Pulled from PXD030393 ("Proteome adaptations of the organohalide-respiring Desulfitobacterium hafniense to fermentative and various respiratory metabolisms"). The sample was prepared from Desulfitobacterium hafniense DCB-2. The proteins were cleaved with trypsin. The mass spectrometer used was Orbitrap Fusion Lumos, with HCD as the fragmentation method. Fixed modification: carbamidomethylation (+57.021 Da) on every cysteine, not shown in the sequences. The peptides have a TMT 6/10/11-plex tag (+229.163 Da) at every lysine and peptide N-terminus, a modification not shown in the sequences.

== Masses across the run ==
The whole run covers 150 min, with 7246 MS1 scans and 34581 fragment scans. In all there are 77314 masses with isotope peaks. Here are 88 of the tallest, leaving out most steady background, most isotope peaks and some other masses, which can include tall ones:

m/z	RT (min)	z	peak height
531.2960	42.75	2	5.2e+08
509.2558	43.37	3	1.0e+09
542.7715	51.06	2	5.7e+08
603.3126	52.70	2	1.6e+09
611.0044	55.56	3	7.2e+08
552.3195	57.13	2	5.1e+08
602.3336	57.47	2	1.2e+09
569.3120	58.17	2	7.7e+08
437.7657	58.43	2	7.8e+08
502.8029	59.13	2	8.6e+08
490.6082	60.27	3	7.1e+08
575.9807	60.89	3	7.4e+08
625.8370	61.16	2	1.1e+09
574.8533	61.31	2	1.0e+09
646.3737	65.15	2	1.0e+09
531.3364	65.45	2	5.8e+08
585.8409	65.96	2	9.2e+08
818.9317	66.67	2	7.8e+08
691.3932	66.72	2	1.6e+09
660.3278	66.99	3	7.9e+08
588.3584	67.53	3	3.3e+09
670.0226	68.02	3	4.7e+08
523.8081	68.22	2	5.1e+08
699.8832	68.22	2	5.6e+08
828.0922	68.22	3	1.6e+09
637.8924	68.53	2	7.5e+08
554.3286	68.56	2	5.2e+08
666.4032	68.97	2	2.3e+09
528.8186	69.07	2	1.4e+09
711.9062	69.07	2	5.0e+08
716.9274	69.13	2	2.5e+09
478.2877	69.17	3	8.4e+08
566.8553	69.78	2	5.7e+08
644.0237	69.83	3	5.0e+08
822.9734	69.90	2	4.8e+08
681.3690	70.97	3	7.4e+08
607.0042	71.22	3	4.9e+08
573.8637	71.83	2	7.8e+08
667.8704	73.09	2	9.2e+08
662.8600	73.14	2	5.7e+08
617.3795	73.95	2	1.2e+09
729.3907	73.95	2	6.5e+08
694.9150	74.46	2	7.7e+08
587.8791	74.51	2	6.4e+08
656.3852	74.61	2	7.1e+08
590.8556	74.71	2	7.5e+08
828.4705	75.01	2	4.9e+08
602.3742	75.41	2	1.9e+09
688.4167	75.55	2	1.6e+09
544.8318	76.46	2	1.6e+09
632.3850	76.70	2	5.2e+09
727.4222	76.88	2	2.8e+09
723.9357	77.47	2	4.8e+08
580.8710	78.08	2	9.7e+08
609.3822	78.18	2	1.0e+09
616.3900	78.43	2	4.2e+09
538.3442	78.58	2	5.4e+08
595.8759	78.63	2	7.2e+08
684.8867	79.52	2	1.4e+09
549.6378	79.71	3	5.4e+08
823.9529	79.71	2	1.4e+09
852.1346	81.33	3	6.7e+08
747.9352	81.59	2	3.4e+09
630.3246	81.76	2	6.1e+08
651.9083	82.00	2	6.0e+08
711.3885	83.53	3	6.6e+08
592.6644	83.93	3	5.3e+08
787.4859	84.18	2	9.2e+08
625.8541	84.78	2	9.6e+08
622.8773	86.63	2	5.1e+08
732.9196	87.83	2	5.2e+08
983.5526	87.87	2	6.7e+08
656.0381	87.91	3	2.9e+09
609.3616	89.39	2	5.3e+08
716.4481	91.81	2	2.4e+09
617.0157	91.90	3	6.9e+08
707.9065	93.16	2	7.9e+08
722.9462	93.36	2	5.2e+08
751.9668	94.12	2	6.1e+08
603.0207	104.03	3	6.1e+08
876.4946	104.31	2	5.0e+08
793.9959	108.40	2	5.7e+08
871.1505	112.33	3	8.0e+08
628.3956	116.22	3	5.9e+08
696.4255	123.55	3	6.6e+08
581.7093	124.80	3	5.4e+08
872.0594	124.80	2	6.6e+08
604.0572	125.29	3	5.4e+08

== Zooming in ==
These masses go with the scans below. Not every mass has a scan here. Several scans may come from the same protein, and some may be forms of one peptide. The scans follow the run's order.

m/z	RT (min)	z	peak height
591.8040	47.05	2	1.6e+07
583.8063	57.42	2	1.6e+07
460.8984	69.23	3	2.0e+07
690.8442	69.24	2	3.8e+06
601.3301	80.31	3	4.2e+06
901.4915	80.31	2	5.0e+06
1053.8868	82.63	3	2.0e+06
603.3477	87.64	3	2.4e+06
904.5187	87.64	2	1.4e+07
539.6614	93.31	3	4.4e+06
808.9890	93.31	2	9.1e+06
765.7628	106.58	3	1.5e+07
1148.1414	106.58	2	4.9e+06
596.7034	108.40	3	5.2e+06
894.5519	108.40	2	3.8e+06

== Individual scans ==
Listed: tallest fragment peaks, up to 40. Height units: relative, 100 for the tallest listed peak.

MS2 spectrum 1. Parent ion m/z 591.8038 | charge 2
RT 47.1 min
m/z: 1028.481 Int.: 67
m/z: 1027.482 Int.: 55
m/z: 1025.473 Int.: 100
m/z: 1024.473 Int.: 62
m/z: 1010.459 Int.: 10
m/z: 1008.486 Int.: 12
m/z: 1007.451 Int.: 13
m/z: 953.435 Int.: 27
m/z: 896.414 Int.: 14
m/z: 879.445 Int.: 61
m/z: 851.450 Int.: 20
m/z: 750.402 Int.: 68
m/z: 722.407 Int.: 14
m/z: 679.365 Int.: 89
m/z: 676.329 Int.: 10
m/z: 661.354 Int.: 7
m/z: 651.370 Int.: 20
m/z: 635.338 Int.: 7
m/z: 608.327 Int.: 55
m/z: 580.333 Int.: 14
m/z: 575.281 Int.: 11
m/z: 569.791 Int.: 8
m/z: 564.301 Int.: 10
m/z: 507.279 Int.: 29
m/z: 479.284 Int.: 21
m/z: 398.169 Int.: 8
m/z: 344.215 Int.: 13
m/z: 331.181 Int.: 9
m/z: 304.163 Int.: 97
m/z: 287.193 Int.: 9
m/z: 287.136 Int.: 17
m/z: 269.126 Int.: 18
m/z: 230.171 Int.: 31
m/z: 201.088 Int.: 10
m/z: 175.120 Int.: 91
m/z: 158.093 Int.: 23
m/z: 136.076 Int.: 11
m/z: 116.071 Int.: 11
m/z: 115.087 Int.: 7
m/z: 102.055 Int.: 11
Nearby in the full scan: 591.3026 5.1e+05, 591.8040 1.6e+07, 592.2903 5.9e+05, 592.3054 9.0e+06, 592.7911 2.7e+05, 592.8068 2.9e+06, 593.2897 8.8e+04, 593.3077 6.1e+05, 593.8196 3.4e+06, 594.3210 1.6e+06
Putative peptide: GGYTAAEER
Est. probability: 0.99
From: Methyl-accepting chemotaxis sensory transducer (Dhaf_4636, B8FXN6)
Fragment ions: 175.120 is y1; 304.163 is y2; 575.281 is y5; 676.329 is y6; 896.414 is y8; 287.193 is b1; 344.215 is b2; 507.279 is b3; 608.327 is b4; 679.365 is b5; 750.402 is b6; 879.445 is b7; 1008.486 is b8; 158.093 is y1-NH3; 287.136 is y2-NH3; 661.354 is b5-H2O; 479.284 is a3; 580.333 is a4; 651.370 is a5; 722.407 is a6; 851.450 is a7; 201.088 is internal AE; 102.055 is immonium E; 136.076 is immonium Y; 230.171 is whole tag

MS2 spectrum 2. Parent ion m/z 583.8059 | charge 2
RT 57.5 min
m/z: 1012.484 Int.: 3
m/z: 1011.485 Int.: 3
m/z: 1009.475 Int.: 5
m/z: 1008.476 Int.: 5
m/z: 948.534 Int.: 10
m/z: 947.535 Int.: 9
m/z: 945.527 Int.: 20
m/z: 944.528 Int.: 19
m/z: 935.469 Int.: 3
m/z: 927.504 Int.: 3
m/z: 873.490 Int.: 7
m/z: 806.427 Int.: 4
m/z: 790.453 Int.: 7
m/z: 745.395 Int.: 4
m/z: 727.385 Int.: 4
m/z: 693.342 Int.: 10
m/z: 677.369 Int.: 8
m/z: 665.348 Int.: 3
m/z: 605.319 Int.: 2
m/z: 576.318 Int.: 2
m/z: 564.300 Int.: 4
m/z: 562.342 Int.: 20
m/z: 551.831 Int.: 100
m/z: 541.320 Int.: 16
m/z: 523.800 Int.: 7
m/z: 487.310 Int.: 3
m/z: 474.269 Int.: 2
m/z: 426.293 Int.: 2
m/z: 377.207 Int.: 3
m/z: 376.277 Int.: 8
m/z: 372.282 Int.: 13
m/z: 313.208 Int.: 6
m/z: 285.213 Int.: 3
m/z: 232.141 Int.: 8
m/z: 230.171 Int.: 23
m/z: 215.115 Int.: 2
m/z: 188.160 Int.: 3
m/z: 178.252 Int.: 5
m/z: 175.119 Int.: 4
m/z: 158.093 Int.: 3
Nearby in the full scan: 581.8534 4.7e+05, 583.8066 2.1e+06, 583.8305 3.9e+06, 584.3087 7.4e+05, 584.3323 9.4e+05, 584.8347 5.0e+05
Putative peptide: NGYELEGR
Est. probability: 0.90
From: GCN5-related N-acetyltransferase (Dhaf_2123, B8FS21)
Fragment ions: 175.119 is y1; 232.141 is y2; 474.269 is y4; 564.300 is b3; 693.342 is b4; 806.427 is b5; 935.469 is b6; 158.093 is y1-NH3; 215.115 is y2-NH3; 665.348 is a4; 230.171 is whole tag

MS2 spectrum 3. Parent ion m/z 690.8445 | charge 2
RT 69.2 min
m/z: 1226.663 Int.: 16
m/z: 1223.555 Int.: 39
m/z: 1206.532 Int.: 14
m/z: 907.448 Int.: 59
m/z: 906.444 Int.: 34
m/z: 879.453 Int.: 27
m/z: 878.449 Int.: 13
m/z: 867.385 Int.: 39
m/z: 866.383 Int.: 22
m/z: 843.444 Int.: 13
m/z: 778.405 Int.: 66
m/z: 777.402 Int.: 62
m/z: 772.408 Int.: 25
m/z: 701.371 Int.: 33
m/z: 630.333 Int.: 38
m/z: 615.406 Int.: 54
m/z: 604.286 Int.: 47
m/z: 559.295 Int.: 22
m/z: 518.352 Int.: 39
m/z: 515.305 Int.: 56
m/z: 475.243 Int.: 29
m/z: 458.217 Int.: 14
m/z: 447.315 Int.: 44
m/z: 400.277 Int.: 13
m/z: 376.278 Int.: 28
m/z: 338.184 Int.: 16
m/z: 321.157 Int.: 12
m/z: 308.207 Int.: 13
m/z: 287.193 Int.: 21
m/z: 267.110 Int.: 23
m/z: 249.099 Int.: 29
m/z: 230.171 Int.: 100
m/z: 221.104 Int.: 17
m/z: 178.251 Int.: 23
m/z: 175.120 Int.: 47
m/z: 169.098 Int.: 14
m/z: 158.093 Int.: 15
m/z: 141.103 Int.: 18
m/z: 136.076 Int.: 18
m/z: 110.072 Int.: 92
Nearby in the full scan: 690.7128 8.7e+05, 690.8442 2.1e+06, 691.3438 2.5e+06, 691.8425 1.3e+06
Putative peptide: GLDFDEHYR
Est. probability: 0.99
From: Hypoxanthine phosphoribosyltransferase (Dhaf_1437, B8FNW6)
Fragment ions: 175.120 is y1; 338.184 is y2; 475.243 is y3; 604.286 is y4; 866.383 is y6; 287.193 is b1; 400.277 is b2; 515.305 is b3; 777.402 is b5; 906.444 is b6; 158.093 is y1-NH3; 321.157 is y2-NH3; 458.217 is y3-NH3; 878.449 is a6; 110.072 is immonium H; 136.076 is immonium Y; 230.171 is whole tag

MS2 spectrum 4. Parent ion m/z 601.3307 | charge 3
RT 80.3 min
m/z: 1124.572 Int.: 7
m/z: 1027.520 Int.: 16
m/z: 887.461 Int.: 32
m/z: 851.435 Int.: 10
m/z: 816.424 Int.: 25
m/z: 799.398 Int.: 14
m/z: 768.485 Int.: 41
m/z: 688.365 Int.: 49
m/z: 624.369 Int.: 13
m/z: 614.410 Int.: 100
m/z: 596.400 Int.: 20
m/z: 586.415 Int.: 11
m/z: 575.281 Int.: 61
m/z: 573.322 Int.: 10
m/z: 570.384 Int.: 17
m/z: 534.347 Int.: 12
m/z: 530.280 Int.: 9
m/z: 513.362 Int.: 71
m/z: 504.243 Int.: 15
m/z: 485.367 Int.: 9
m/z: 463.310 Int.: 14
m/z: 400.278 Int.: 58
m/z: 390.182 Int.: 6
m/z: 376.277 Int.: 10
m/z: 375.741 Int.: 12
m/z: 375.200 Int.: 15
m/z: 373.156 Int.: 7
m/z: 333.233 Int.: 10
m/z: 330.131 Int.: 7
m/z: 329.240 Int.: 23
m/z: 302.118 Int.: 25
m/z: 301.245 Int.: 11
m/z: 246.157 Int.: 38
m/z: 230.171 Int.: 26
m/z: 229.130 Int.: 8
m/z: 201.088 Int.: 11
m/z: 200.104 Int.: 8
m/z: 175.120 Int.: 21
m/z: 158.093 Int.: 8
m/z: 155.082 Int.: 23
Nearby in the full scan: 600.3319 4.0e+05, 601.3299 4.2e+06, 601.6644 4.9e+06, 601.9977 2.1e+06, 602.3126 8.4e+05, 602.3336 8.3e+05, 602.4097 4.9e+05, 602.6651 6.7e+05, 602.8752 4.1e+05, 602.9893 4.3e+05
Putative peptide: VALTPGM(ox)AQIAEEAR
Est. probability: 0.90
Other possibilities: VALTP(ox)GMAQIAEEAR (0.05)
From: Methyl-accepting chemotaxis sensory transducer (Dhaf_4636, B8FXN6)
Fragment ions for the first candidate: 175.120 is y1; 246.157 is y2; 375.200 is y3; 504.243 is y4; 575.281 is y5; 688.365 is y6; 816.424 is y7; 887.461 is y8; 329.240 is b1; 400.278 is b2; 513.362 is b3; 614.410 is b4; 768.485 is b6; 158.093 is y1-NH3; 229.130 is y2-NH3; 799.398 is y7-NH3; 1027.520 is y10-CH4SO; 1124.572 is y11-CH4SO; 596.400 is b4-H2O; 301.245 is a1; 485.367 is a3; 586.415 is a4; 155.082 is internal PG; 200.104 is internal AQ; 201.088 is internal AE; 302.118 is internal PGM(ox); 330.131 is internal AEE; 373.156 is internal PGM(ox)A; 230.171 is whole tag

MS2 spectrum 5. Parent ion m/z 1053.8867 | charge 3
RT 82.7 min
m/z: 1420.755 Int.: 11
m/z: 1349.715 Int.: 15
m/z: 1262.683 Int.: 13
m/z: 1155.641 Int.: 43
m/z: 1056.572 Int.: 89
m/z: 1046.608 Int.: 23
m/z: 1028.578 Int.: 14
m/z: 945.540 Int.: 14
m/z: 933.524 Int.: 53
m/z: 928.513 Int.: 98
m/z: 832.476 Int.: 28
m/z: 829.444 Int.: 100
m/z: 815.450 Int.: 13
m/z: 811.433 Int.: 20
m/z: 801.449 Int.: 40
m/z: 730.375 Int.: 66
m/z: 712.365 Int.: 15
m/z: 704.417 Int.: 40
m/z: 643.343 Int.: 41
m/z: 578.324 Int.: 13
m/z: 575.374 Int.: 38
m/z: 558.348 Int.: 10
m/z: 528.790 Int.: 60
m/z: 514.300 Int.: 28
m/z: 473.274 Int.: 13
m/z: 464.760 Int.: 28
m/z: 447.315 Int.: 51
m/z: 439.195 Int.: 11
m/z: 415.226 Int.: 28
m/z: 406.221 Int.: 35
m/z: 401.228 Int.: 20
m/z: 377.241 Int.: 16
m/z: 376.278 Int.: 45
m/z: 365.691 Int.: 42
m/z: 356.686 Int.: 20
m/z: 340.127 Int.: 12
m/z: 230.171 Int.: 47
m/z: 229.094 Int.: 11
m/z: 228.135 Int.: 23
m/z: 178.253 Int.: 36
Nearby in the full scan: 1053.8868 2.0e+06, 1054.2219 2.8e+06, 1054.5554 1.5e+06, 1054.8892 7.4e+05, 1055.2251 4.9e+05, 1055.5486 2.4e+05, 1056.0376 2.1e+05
Putative peptide: FHESVVQVQNNVEASSEITQEQAK
Est. probability: 0.99
From: Methyl-accepting chemotaxis sensory transducer (Dhaf_4636, B8FXN6)
Fragment ions: 376.278 is y1; 447.315 is y2; 575.374 is y3; 704.417 is y4; 832.476 is y5; 933.524 is y6; 1046.608 is y7; 1262.683 is y9; 1349.715 is y10; 1420.755 is y11; 377.241 is b1; 514.300 is b2; 643.343 is b3; 730.375 is b4; 365.691 is b4^2+; 829.444 is b5; 415.226 is b5^2+; 928.513 is b6; 464.760 is b6^2+; 1056.572 is b7; 528.790 is b7^2+; 1155.641 is b8; 578.324 is b8^2+; 558.348 is y3-NH3; 815.450 is y5-NH3; 712.365 is b4-H2O; 356.686 is b4-H2O^2+; 811.433 is b5-H2O; 406.221 is b5-H2O^2+; 801.449 is a5; 1028.578 is a7; 228.135 is internal VQ; 229.094 is internal NN; 230.171 is whole tag

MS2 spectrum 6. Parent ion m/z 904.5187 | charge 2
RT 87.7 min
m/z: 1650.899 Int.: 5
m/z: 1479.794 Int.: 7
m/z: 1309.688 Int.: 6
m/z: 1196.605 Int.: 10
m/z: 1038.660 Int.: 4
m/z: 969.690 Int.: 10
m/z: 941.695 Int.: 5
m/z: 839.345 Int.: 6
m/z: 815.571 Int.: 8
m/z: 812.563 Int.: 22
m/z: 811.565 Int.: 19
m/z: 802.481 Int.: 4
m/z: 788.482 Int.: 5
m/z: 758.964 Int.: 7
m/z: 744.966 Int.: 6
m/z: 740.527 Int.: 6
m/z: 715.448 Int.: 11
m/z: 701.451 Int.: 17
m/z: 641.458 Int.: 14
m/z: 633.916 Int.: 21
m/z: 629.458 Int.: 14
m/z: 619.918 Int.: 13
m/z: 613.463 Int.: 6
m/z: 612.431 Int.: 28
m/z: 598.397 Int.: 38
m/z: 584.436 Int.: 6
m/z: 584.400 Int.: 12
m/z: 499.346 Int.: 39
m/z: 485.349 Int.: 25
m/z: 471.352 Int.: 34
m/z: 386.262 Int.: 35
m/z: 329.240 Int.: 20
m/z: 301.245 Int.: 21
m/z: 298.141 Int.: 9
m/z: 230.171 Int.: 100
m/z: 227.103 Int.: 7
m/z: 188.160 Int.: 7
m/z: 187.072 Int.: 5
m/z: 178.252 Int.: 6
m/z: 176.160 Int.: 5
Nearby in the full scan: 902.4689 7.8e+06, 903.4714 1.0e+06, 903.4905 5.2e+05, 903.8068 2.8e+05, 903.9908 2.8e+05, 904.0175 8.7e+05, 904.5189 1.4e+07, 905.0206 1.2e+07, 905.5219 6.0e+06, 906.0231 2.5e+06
Putative peptide: VGILKPEAYSSEG
Est. probability: 0.99
From: Hypoxanthine phosphoribosyltransferase (Dhaf_1437, B8FNW6)
Fragment ions: 839.345 is y8; 1196.605 is y9; 1309.688 is y10; 1479.794 is y12; 329.240 is b1; 386.262 is b2; 499.346 is b3; 612.431 is b4; 969.690 is b5; 598.397 is b7^2+; 633.916 is b8^2+; 715.448 is b9^2+; 758.964 is b10^2+; 802.481 is b11^2+; 187.072 is y2-H2O; 301.245 is a1; 471.352 is a3; 584.436 is a4; 941.695 is a5; 227.103 is internal PE; 298.141 is internal PEA; 641.458 is internal GILK; 230.171 is whole tag

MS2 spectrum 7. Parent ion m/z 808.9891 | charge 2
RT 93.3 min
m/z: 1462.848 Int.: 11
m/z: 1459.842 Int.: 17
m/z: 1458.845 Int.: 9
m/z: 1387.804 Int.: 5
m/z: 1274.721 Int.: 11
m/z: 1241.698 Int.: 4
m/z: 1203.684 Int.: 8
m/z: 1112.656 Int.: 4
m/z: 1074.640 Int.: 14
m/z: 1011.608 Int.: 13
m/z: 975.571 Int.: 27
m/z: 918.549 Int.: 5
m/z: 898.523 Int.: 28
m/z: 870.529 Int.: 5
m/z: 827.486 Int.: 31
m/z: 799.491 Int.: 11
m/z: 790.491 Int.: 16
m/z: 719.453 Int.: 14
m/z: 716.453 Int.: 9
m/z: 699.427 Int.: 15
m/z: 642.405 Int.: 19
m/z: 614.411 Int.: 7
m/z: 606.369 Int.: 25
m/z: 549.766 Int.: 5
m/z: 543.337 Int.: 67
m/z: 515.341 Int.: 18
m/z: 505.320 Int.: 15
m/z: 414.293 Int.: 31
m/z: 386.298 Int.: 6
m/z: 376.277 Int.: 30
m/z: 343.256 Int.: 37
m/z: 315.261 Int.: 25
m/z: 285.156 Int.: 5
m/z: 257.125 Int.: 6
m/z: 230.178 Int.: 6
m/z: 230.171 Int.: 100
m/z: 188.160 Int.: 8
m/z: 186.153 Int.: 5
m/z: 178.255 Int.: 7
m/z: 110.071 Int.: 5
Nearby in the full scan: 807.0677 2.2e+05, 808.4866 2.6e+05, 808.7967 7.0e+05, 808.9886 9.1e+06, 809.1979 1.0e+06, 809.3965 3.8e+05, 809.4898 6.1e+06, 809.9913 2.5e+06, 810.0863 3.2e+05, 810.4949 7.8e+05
Putative peptide: LAEVGQALTEK
Est. probability: 0.99
From: Methyl-accepting chemotaxis sensory transducer (Dhaf_1521, B8FP48)
Fragment ions: 376.277 is y1; 505.320 is y2; 606.369 is y3; 719.453 is y4; 790.491 is y5; 918.549 is y6; 975.571 is y7; 1074.640 is y8; 1203.684 is y9; 1274.721 is y10; 343.256 is b1; 414.293 is b2; 543.337 is b3; 642.405 is b4; 699.427 is b5; 827.486 is b6; 898.523 is b7; 1011.608 is b8; 1112.656 is b9; 1241.698 is b10; 315.261 is a1; 386.298 is a2; 515.341 is a3; 614.411 is a4; 799.491 is a6; 870.529 is a7; 257.125 is internal GQA; 285.156 is internal VGQ; 230.171 is whole tag

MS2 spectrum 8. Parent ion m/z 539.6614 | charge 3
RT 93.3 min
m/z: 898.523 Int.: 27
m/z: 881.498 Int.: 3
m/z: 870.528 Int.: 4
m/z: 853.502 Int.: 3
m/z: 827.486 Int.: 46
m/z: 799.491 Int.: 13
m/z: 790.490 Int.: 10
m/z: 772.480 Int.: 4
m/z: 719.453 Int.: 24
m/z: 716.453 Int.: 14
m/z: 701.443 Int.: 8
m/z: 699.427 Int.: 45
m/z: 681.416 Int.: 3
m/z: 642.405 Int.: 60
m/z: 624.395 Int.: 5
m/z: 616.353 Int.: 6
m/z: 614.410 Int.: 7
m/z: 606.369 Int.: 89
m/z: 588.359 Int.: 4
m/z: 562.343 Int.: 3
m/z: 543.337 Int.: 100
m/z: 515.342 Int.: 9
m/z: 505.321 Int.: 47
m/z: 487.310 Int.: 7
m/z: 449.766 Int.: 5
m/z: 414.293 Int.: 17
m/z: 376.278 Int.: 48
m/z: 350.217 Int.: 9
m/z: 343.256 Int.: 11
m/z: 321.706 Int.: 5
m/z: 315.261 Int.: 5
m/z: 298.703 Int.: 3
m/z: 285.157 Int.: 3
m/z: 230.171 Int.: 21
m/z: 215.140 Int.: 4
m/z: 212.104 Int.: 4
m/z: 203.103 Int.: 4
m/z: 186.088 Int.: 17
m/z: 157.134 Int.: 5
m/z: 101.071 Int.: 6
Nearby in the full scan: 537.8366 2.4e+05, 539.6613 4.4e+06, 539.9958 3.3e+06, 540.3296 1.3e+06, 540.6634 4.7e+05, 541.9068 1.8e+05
The same neutral mass as scan 7, in a different charge state and at about the same time. Recurring here: scan 7's b5, b6, b7, y1, y2, y3, y4 and y5.
Putative peptide: LAEVGQALTEK
Est. probability: 0.99
From: Methyl-accepting chemotaxis sensory transducer (Dhaf_1521, B8FP48)
Fragment ions: 376.278 is y1; 505.321 is y2; 606.369 is y3; 719.453 is y4; 790.490 is y5; 343.256 is b1; 414.293 is b2; 543.337 is b3; 642.405 is b4; 699.427 is b5; 827.486 is b6; 898.523 is b7; 487.310 is y2-H2O; 588.359 is y3-H2O; 701.443 is y4-H2O; 772.480 is y5-H2O; 624.395 is b4-H2O; 681.416 is b5-H2O; 881.498 is b7-NH3; 315.261 is a1; 515.342 is a3; 614.410 is a4; 799.491 is a6; 870.528 is a7; 186.088 is internal GQ; 215.140 is internal LT; 285.157 is internal VGQ; 101.071 is immonium Q; 230.171 is whole tag

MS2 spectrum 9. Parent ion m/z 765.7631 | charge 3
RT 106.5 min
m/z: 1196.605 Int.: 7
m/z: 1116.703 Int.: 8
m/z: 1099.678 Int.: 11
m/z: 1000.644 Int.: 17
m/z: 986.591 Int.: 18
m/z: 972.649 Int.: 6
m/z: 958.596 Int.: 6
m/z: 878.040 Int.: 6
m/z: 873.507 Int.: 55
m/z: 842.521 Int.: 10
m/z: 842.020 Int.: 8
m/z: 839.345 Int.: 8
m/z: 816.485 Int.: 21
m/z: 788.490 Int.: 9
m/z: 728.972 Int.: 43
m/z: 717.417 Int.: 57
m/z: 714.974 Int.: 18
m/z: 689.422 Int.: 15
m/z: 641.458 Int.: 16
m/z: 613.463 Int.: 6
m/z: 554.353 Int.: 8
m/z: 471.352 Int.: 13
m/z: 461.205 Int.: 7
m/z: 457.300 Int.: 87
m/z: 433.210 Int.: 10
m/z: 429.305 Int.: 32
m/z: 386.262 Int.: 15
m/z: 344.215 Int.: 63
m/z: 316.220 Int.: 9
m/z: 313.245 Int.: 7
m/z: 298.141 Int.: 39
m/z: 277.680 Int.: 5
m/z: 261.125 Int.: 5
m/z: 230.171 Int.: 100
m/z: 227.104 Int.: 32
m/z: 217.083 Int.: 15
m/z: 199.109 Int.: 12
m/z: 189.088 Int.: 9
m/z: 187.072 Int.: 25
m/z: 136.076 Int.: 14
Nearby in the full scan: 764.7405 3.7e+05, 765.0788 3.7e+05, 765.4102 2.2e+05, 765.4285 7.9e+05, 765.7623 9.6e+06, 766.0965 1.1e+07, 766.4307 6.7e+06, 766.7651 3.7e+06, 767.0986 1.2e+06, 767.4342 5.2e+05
Against scan 6, this peptide measures about 487.24 Da heavier. The peaks in common include that scan's y8 and y9. Shifted by that mass, divided by the ion's charge: that scan's b1 to 816.485 (b5 here), b2 to 873.507 (b6 here), b3 to 986.591 (b7 here), b4 to 1099.678 (b8 here), b7^2+ to 842.020 (b11^2+ here).
Putative peptide: NLPYVGILKPEAYSSEG
Est. probability: 0.99
From: Hypoxanthine phosphoribosyltransferase (Dhaf_1437, B8FNW6)
Fragment ions: 839.345 is y8; 1196.605 is y9; 344.215 is b1; 457.300 is b2; 554.353 is b3; 717.417 is b4; 816.485 is b5; 873.507 is b6; 986.591 is b7; 1099.678 is b8; 728.972 is b9^2+; 842.020 is b11^2+; 187.072 is y2-H2O; 316.220 is a1; 429.305 is a2; 689.422 is a4; 788.490 is a5; 958.596 is a7; 189.088 is internal SE-CO; 199.109 is internal PE-CO; 217.083 is internal SE; 227.104 is internal PE; 261.125 is internal PY; 298.141 is internal PEA; 461.205 is internal PEAY; 471.352 is internal LK; 641.458 is internal GILK; 136.076 is immonium Y; 230.171 is whole tag; 842.521 is b11^2+ 13C

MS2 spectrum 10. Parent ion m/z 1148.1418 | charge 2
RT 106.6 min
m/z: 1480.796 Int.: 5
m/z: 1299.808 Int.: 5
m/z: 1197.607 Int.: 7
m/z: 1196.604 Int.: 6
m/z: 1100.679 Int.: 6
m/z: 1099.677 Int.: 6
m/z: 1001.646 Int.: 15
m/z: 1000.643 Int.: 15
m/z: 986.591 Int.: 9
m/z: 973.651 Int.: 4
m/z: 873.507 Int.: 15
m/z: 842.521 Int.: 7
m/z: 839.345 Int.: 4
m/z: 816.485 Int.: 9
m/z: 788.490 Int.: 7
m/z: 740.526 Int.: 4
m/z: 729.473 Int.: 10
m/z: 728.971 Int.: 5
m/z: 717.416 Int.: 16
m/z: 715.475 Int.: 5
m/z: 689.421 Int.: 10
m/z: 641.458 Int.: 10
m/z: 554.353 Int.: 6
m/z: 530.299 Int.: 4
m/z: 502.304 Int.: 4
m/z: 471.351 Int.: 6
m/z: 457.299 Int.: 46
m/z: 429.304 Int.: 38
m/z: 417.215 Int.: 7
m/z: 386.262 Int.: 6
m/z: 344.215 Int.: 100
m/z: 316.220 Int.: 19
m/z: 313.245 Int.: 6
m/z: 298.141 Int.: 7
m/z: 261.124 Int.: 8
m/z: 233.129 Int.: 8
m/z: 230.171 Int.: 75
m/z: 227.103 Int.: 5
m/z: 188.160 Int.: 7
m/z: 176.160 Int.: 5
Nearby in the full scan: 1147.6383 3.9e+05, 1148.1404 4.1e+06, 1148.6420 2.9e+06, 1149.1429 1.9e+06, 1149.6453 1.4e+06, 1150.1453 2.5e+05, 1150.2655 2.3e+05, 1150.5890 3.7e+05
The same neutral mass as scan 9, in a different charge state and at about the same time. Shared peaks include scan 9's b4, b5, b6, b7, b8, b9^2+, y8 and y9.
Putative peptide: NLPYVGILKPEAYSSEG
Est. probability: 0.99
From: Hypoxanthine phosphoribosyltransferase (Dhaf_1437, B8FNW6)
Fragment ions: 839.345 is y8; 1196.604 is y9; 344.215 is b1; 457.299 is b2; 554.353 is b3; 717.416 is b4; 816.485 is b5; 873.507 is b6; 986.591 is b7; 1099.677 is b8; 728.971 is b9^2+; 316.220 is a1; 429.304 is a2; 689.421 is a4; 788.490 is a5; 227.103 is internal PE; 233.129 is internal PY-CO; 261.124 is internal PY; 298.141 is internal PEA; 417.215 is internal PYVG; 471.351 is internal LK; 530.299 is internal PYVGI; 641.458 is internal GILK; 230.171 is whole tag; 1100.679 is b8 13C; 1197.607 is y9 13C

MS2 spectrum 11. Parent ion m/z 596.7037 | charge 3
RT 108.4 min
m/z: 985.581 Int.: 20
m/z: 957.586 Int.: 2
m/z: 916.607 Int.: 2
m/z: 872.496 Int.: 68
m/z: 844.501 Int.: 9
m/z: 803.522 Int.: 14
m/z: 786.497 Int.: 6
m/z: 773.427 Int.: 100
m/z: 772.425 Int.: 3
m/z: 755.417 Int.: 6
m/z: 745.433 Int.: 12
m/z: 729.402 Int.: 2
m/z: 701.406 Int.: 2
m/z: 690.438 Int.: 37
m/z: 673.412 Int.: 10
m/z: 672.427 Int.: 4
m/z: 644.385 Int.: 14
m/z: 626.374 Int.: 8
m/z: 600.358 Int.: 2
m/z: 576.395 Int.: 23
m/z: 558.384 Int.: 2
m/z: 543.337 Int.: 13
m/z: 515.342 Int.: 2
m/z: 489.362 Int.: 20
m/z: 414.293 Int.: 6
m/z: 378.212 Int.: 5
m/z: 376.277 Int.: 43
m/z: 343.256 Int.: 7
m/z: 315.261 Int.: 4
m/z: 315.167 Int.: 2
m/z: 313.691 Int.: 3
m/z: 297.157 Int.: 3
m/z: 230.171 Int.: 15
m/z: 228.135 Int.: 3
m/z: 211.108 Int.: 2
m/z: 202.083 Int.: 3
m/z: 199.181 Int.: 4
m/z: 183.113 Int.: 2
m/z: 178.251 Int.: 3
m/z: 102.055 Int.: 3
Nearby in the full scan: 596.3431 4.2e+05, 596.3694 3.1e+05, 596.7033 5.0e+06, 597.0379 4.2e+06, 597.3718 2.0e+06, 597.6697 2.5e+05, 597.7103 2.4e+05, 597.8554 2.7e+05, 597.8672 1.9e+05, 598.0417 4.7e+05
Putative peptide: IAETEVIINSIK
Est. probability: 0.99
From: Methyl-accepting chemotaxis sensory transducer (Dhaf_1521, B8FP48)
Fragment ions: 376.277 is y1; 489.362 is y2; 576.395 is y3; 690.438 is y4; 803.522 is y5; 916.607 is y6; 343.256 is b1; 414.293 is b2; 543.337 is b3; 644.385 is b4; 773.427 is b5; 872.496 is b6; 985.581 is b7; 558.384 is y3-H2O; 672.427 is y4-H2O; 673.412 is y4-NH3; 786.497 is y5-NH3; 626.374 is b4-H2O; 755.417 is b5-H2O; 315.261 is a1; 515.342 is a3; 745.433 is a5; 844.501 is a6; 957.586 is a7; 202.083 is internal NS; 228.135 is internal IN; 297.157 is internal INS-H2O; 315.167 is internal INS; 102.055 is immonium E; 230.171 is whole tag

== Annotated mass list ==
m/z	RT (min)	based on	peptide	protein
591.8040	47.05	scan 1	GGYTAAEER	Methyl-accepting chemotaxis sensory transducer (B8FXN6)
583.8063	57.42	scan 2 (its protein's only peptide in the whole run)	NGYELEGR	GCN5-related N-acetyltransferase (B8FS21) (rests on one peptide)
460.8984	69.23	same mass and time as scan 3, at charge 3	GLDFDEHYR	Hypoxanthine phosphoribosyltransferase (B8FNW6)
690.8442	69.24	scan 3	GLDFDEHYR	Hypoxanthine phosphoribosyltransferase (B8FNW6)
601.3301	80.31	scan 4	VALTPGM(ox)AQIAEEAR (site uncertain)	Methyl-accepting chemotaxis sensory transducer (B8FXN6)
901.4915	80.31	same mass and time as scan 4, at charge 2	VALTPGM(ox)AQIAEEAR (site uncertain)	Methyl-accepting chemotaxis sensory transducer (B8FXN6)
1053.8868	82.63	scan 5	FHESVVQVQNNVEASSEITQEQAK	Methyl-accepting chemotaxis sensory transducer (B8FXN6)
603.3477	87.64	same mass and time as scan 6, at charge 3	VGILKPEAYSSEG	Hypoxanthine phosphoribosyltransferase (B8FNW6)
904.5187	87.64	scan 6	VGILKPEAYSSEG	Hypoxanthine phosphoribosyltransferase (B8FNW6)
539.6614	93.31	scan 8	LAEVGQALTEK	Methyl-accepting chemotaxis sensory transducer (B8FP48)
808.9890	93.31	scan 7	LAEVGQALTEK	Methyl-accepting chemotaxis sensory transducer (B8FP48)
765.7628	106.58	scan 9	NLPYVGILKPEAYSSEG	Hypoxanthine phosphoribosyltransferase (B8FNW6)
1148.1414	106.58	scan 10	NLPYVGILKPEAYSSEG	Hypoxanthine phosphoribosyltransferase (B8FNW6)
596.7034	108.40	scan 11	IAETEVIINSIK	Methyl-accepting chemotaxis sensory transducer (B8FP48)
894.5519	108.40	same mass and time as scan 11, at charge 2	IAETEVIINSIK	Methyl-accepting chemotaxis sensory transducer (B8FP48)

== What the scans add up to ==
- Scans 1, 4 and 5: 3 peptides of Methyl-accepting chemotaxis sensory transducer (Dhaf_4636, B8FXN6). These scans cover residues 7-21, 148-156 and 310-333 of its 356 residues.
- Scans 3, 6, 9 and 10: 3 peptides of Hypoxanthine phosphoribosyltransferase (Dhaf_1437, B8FNW6). These scans cover residues 156-181 of its 181 residues.
- Scans 7, 8 and 11: 2 peptides of Methyl-accepting chemotaxis sensory transducer (Dhaf_1521, B8FP48). These scans cover residues 140-150 and 158-169 of its 273 residues.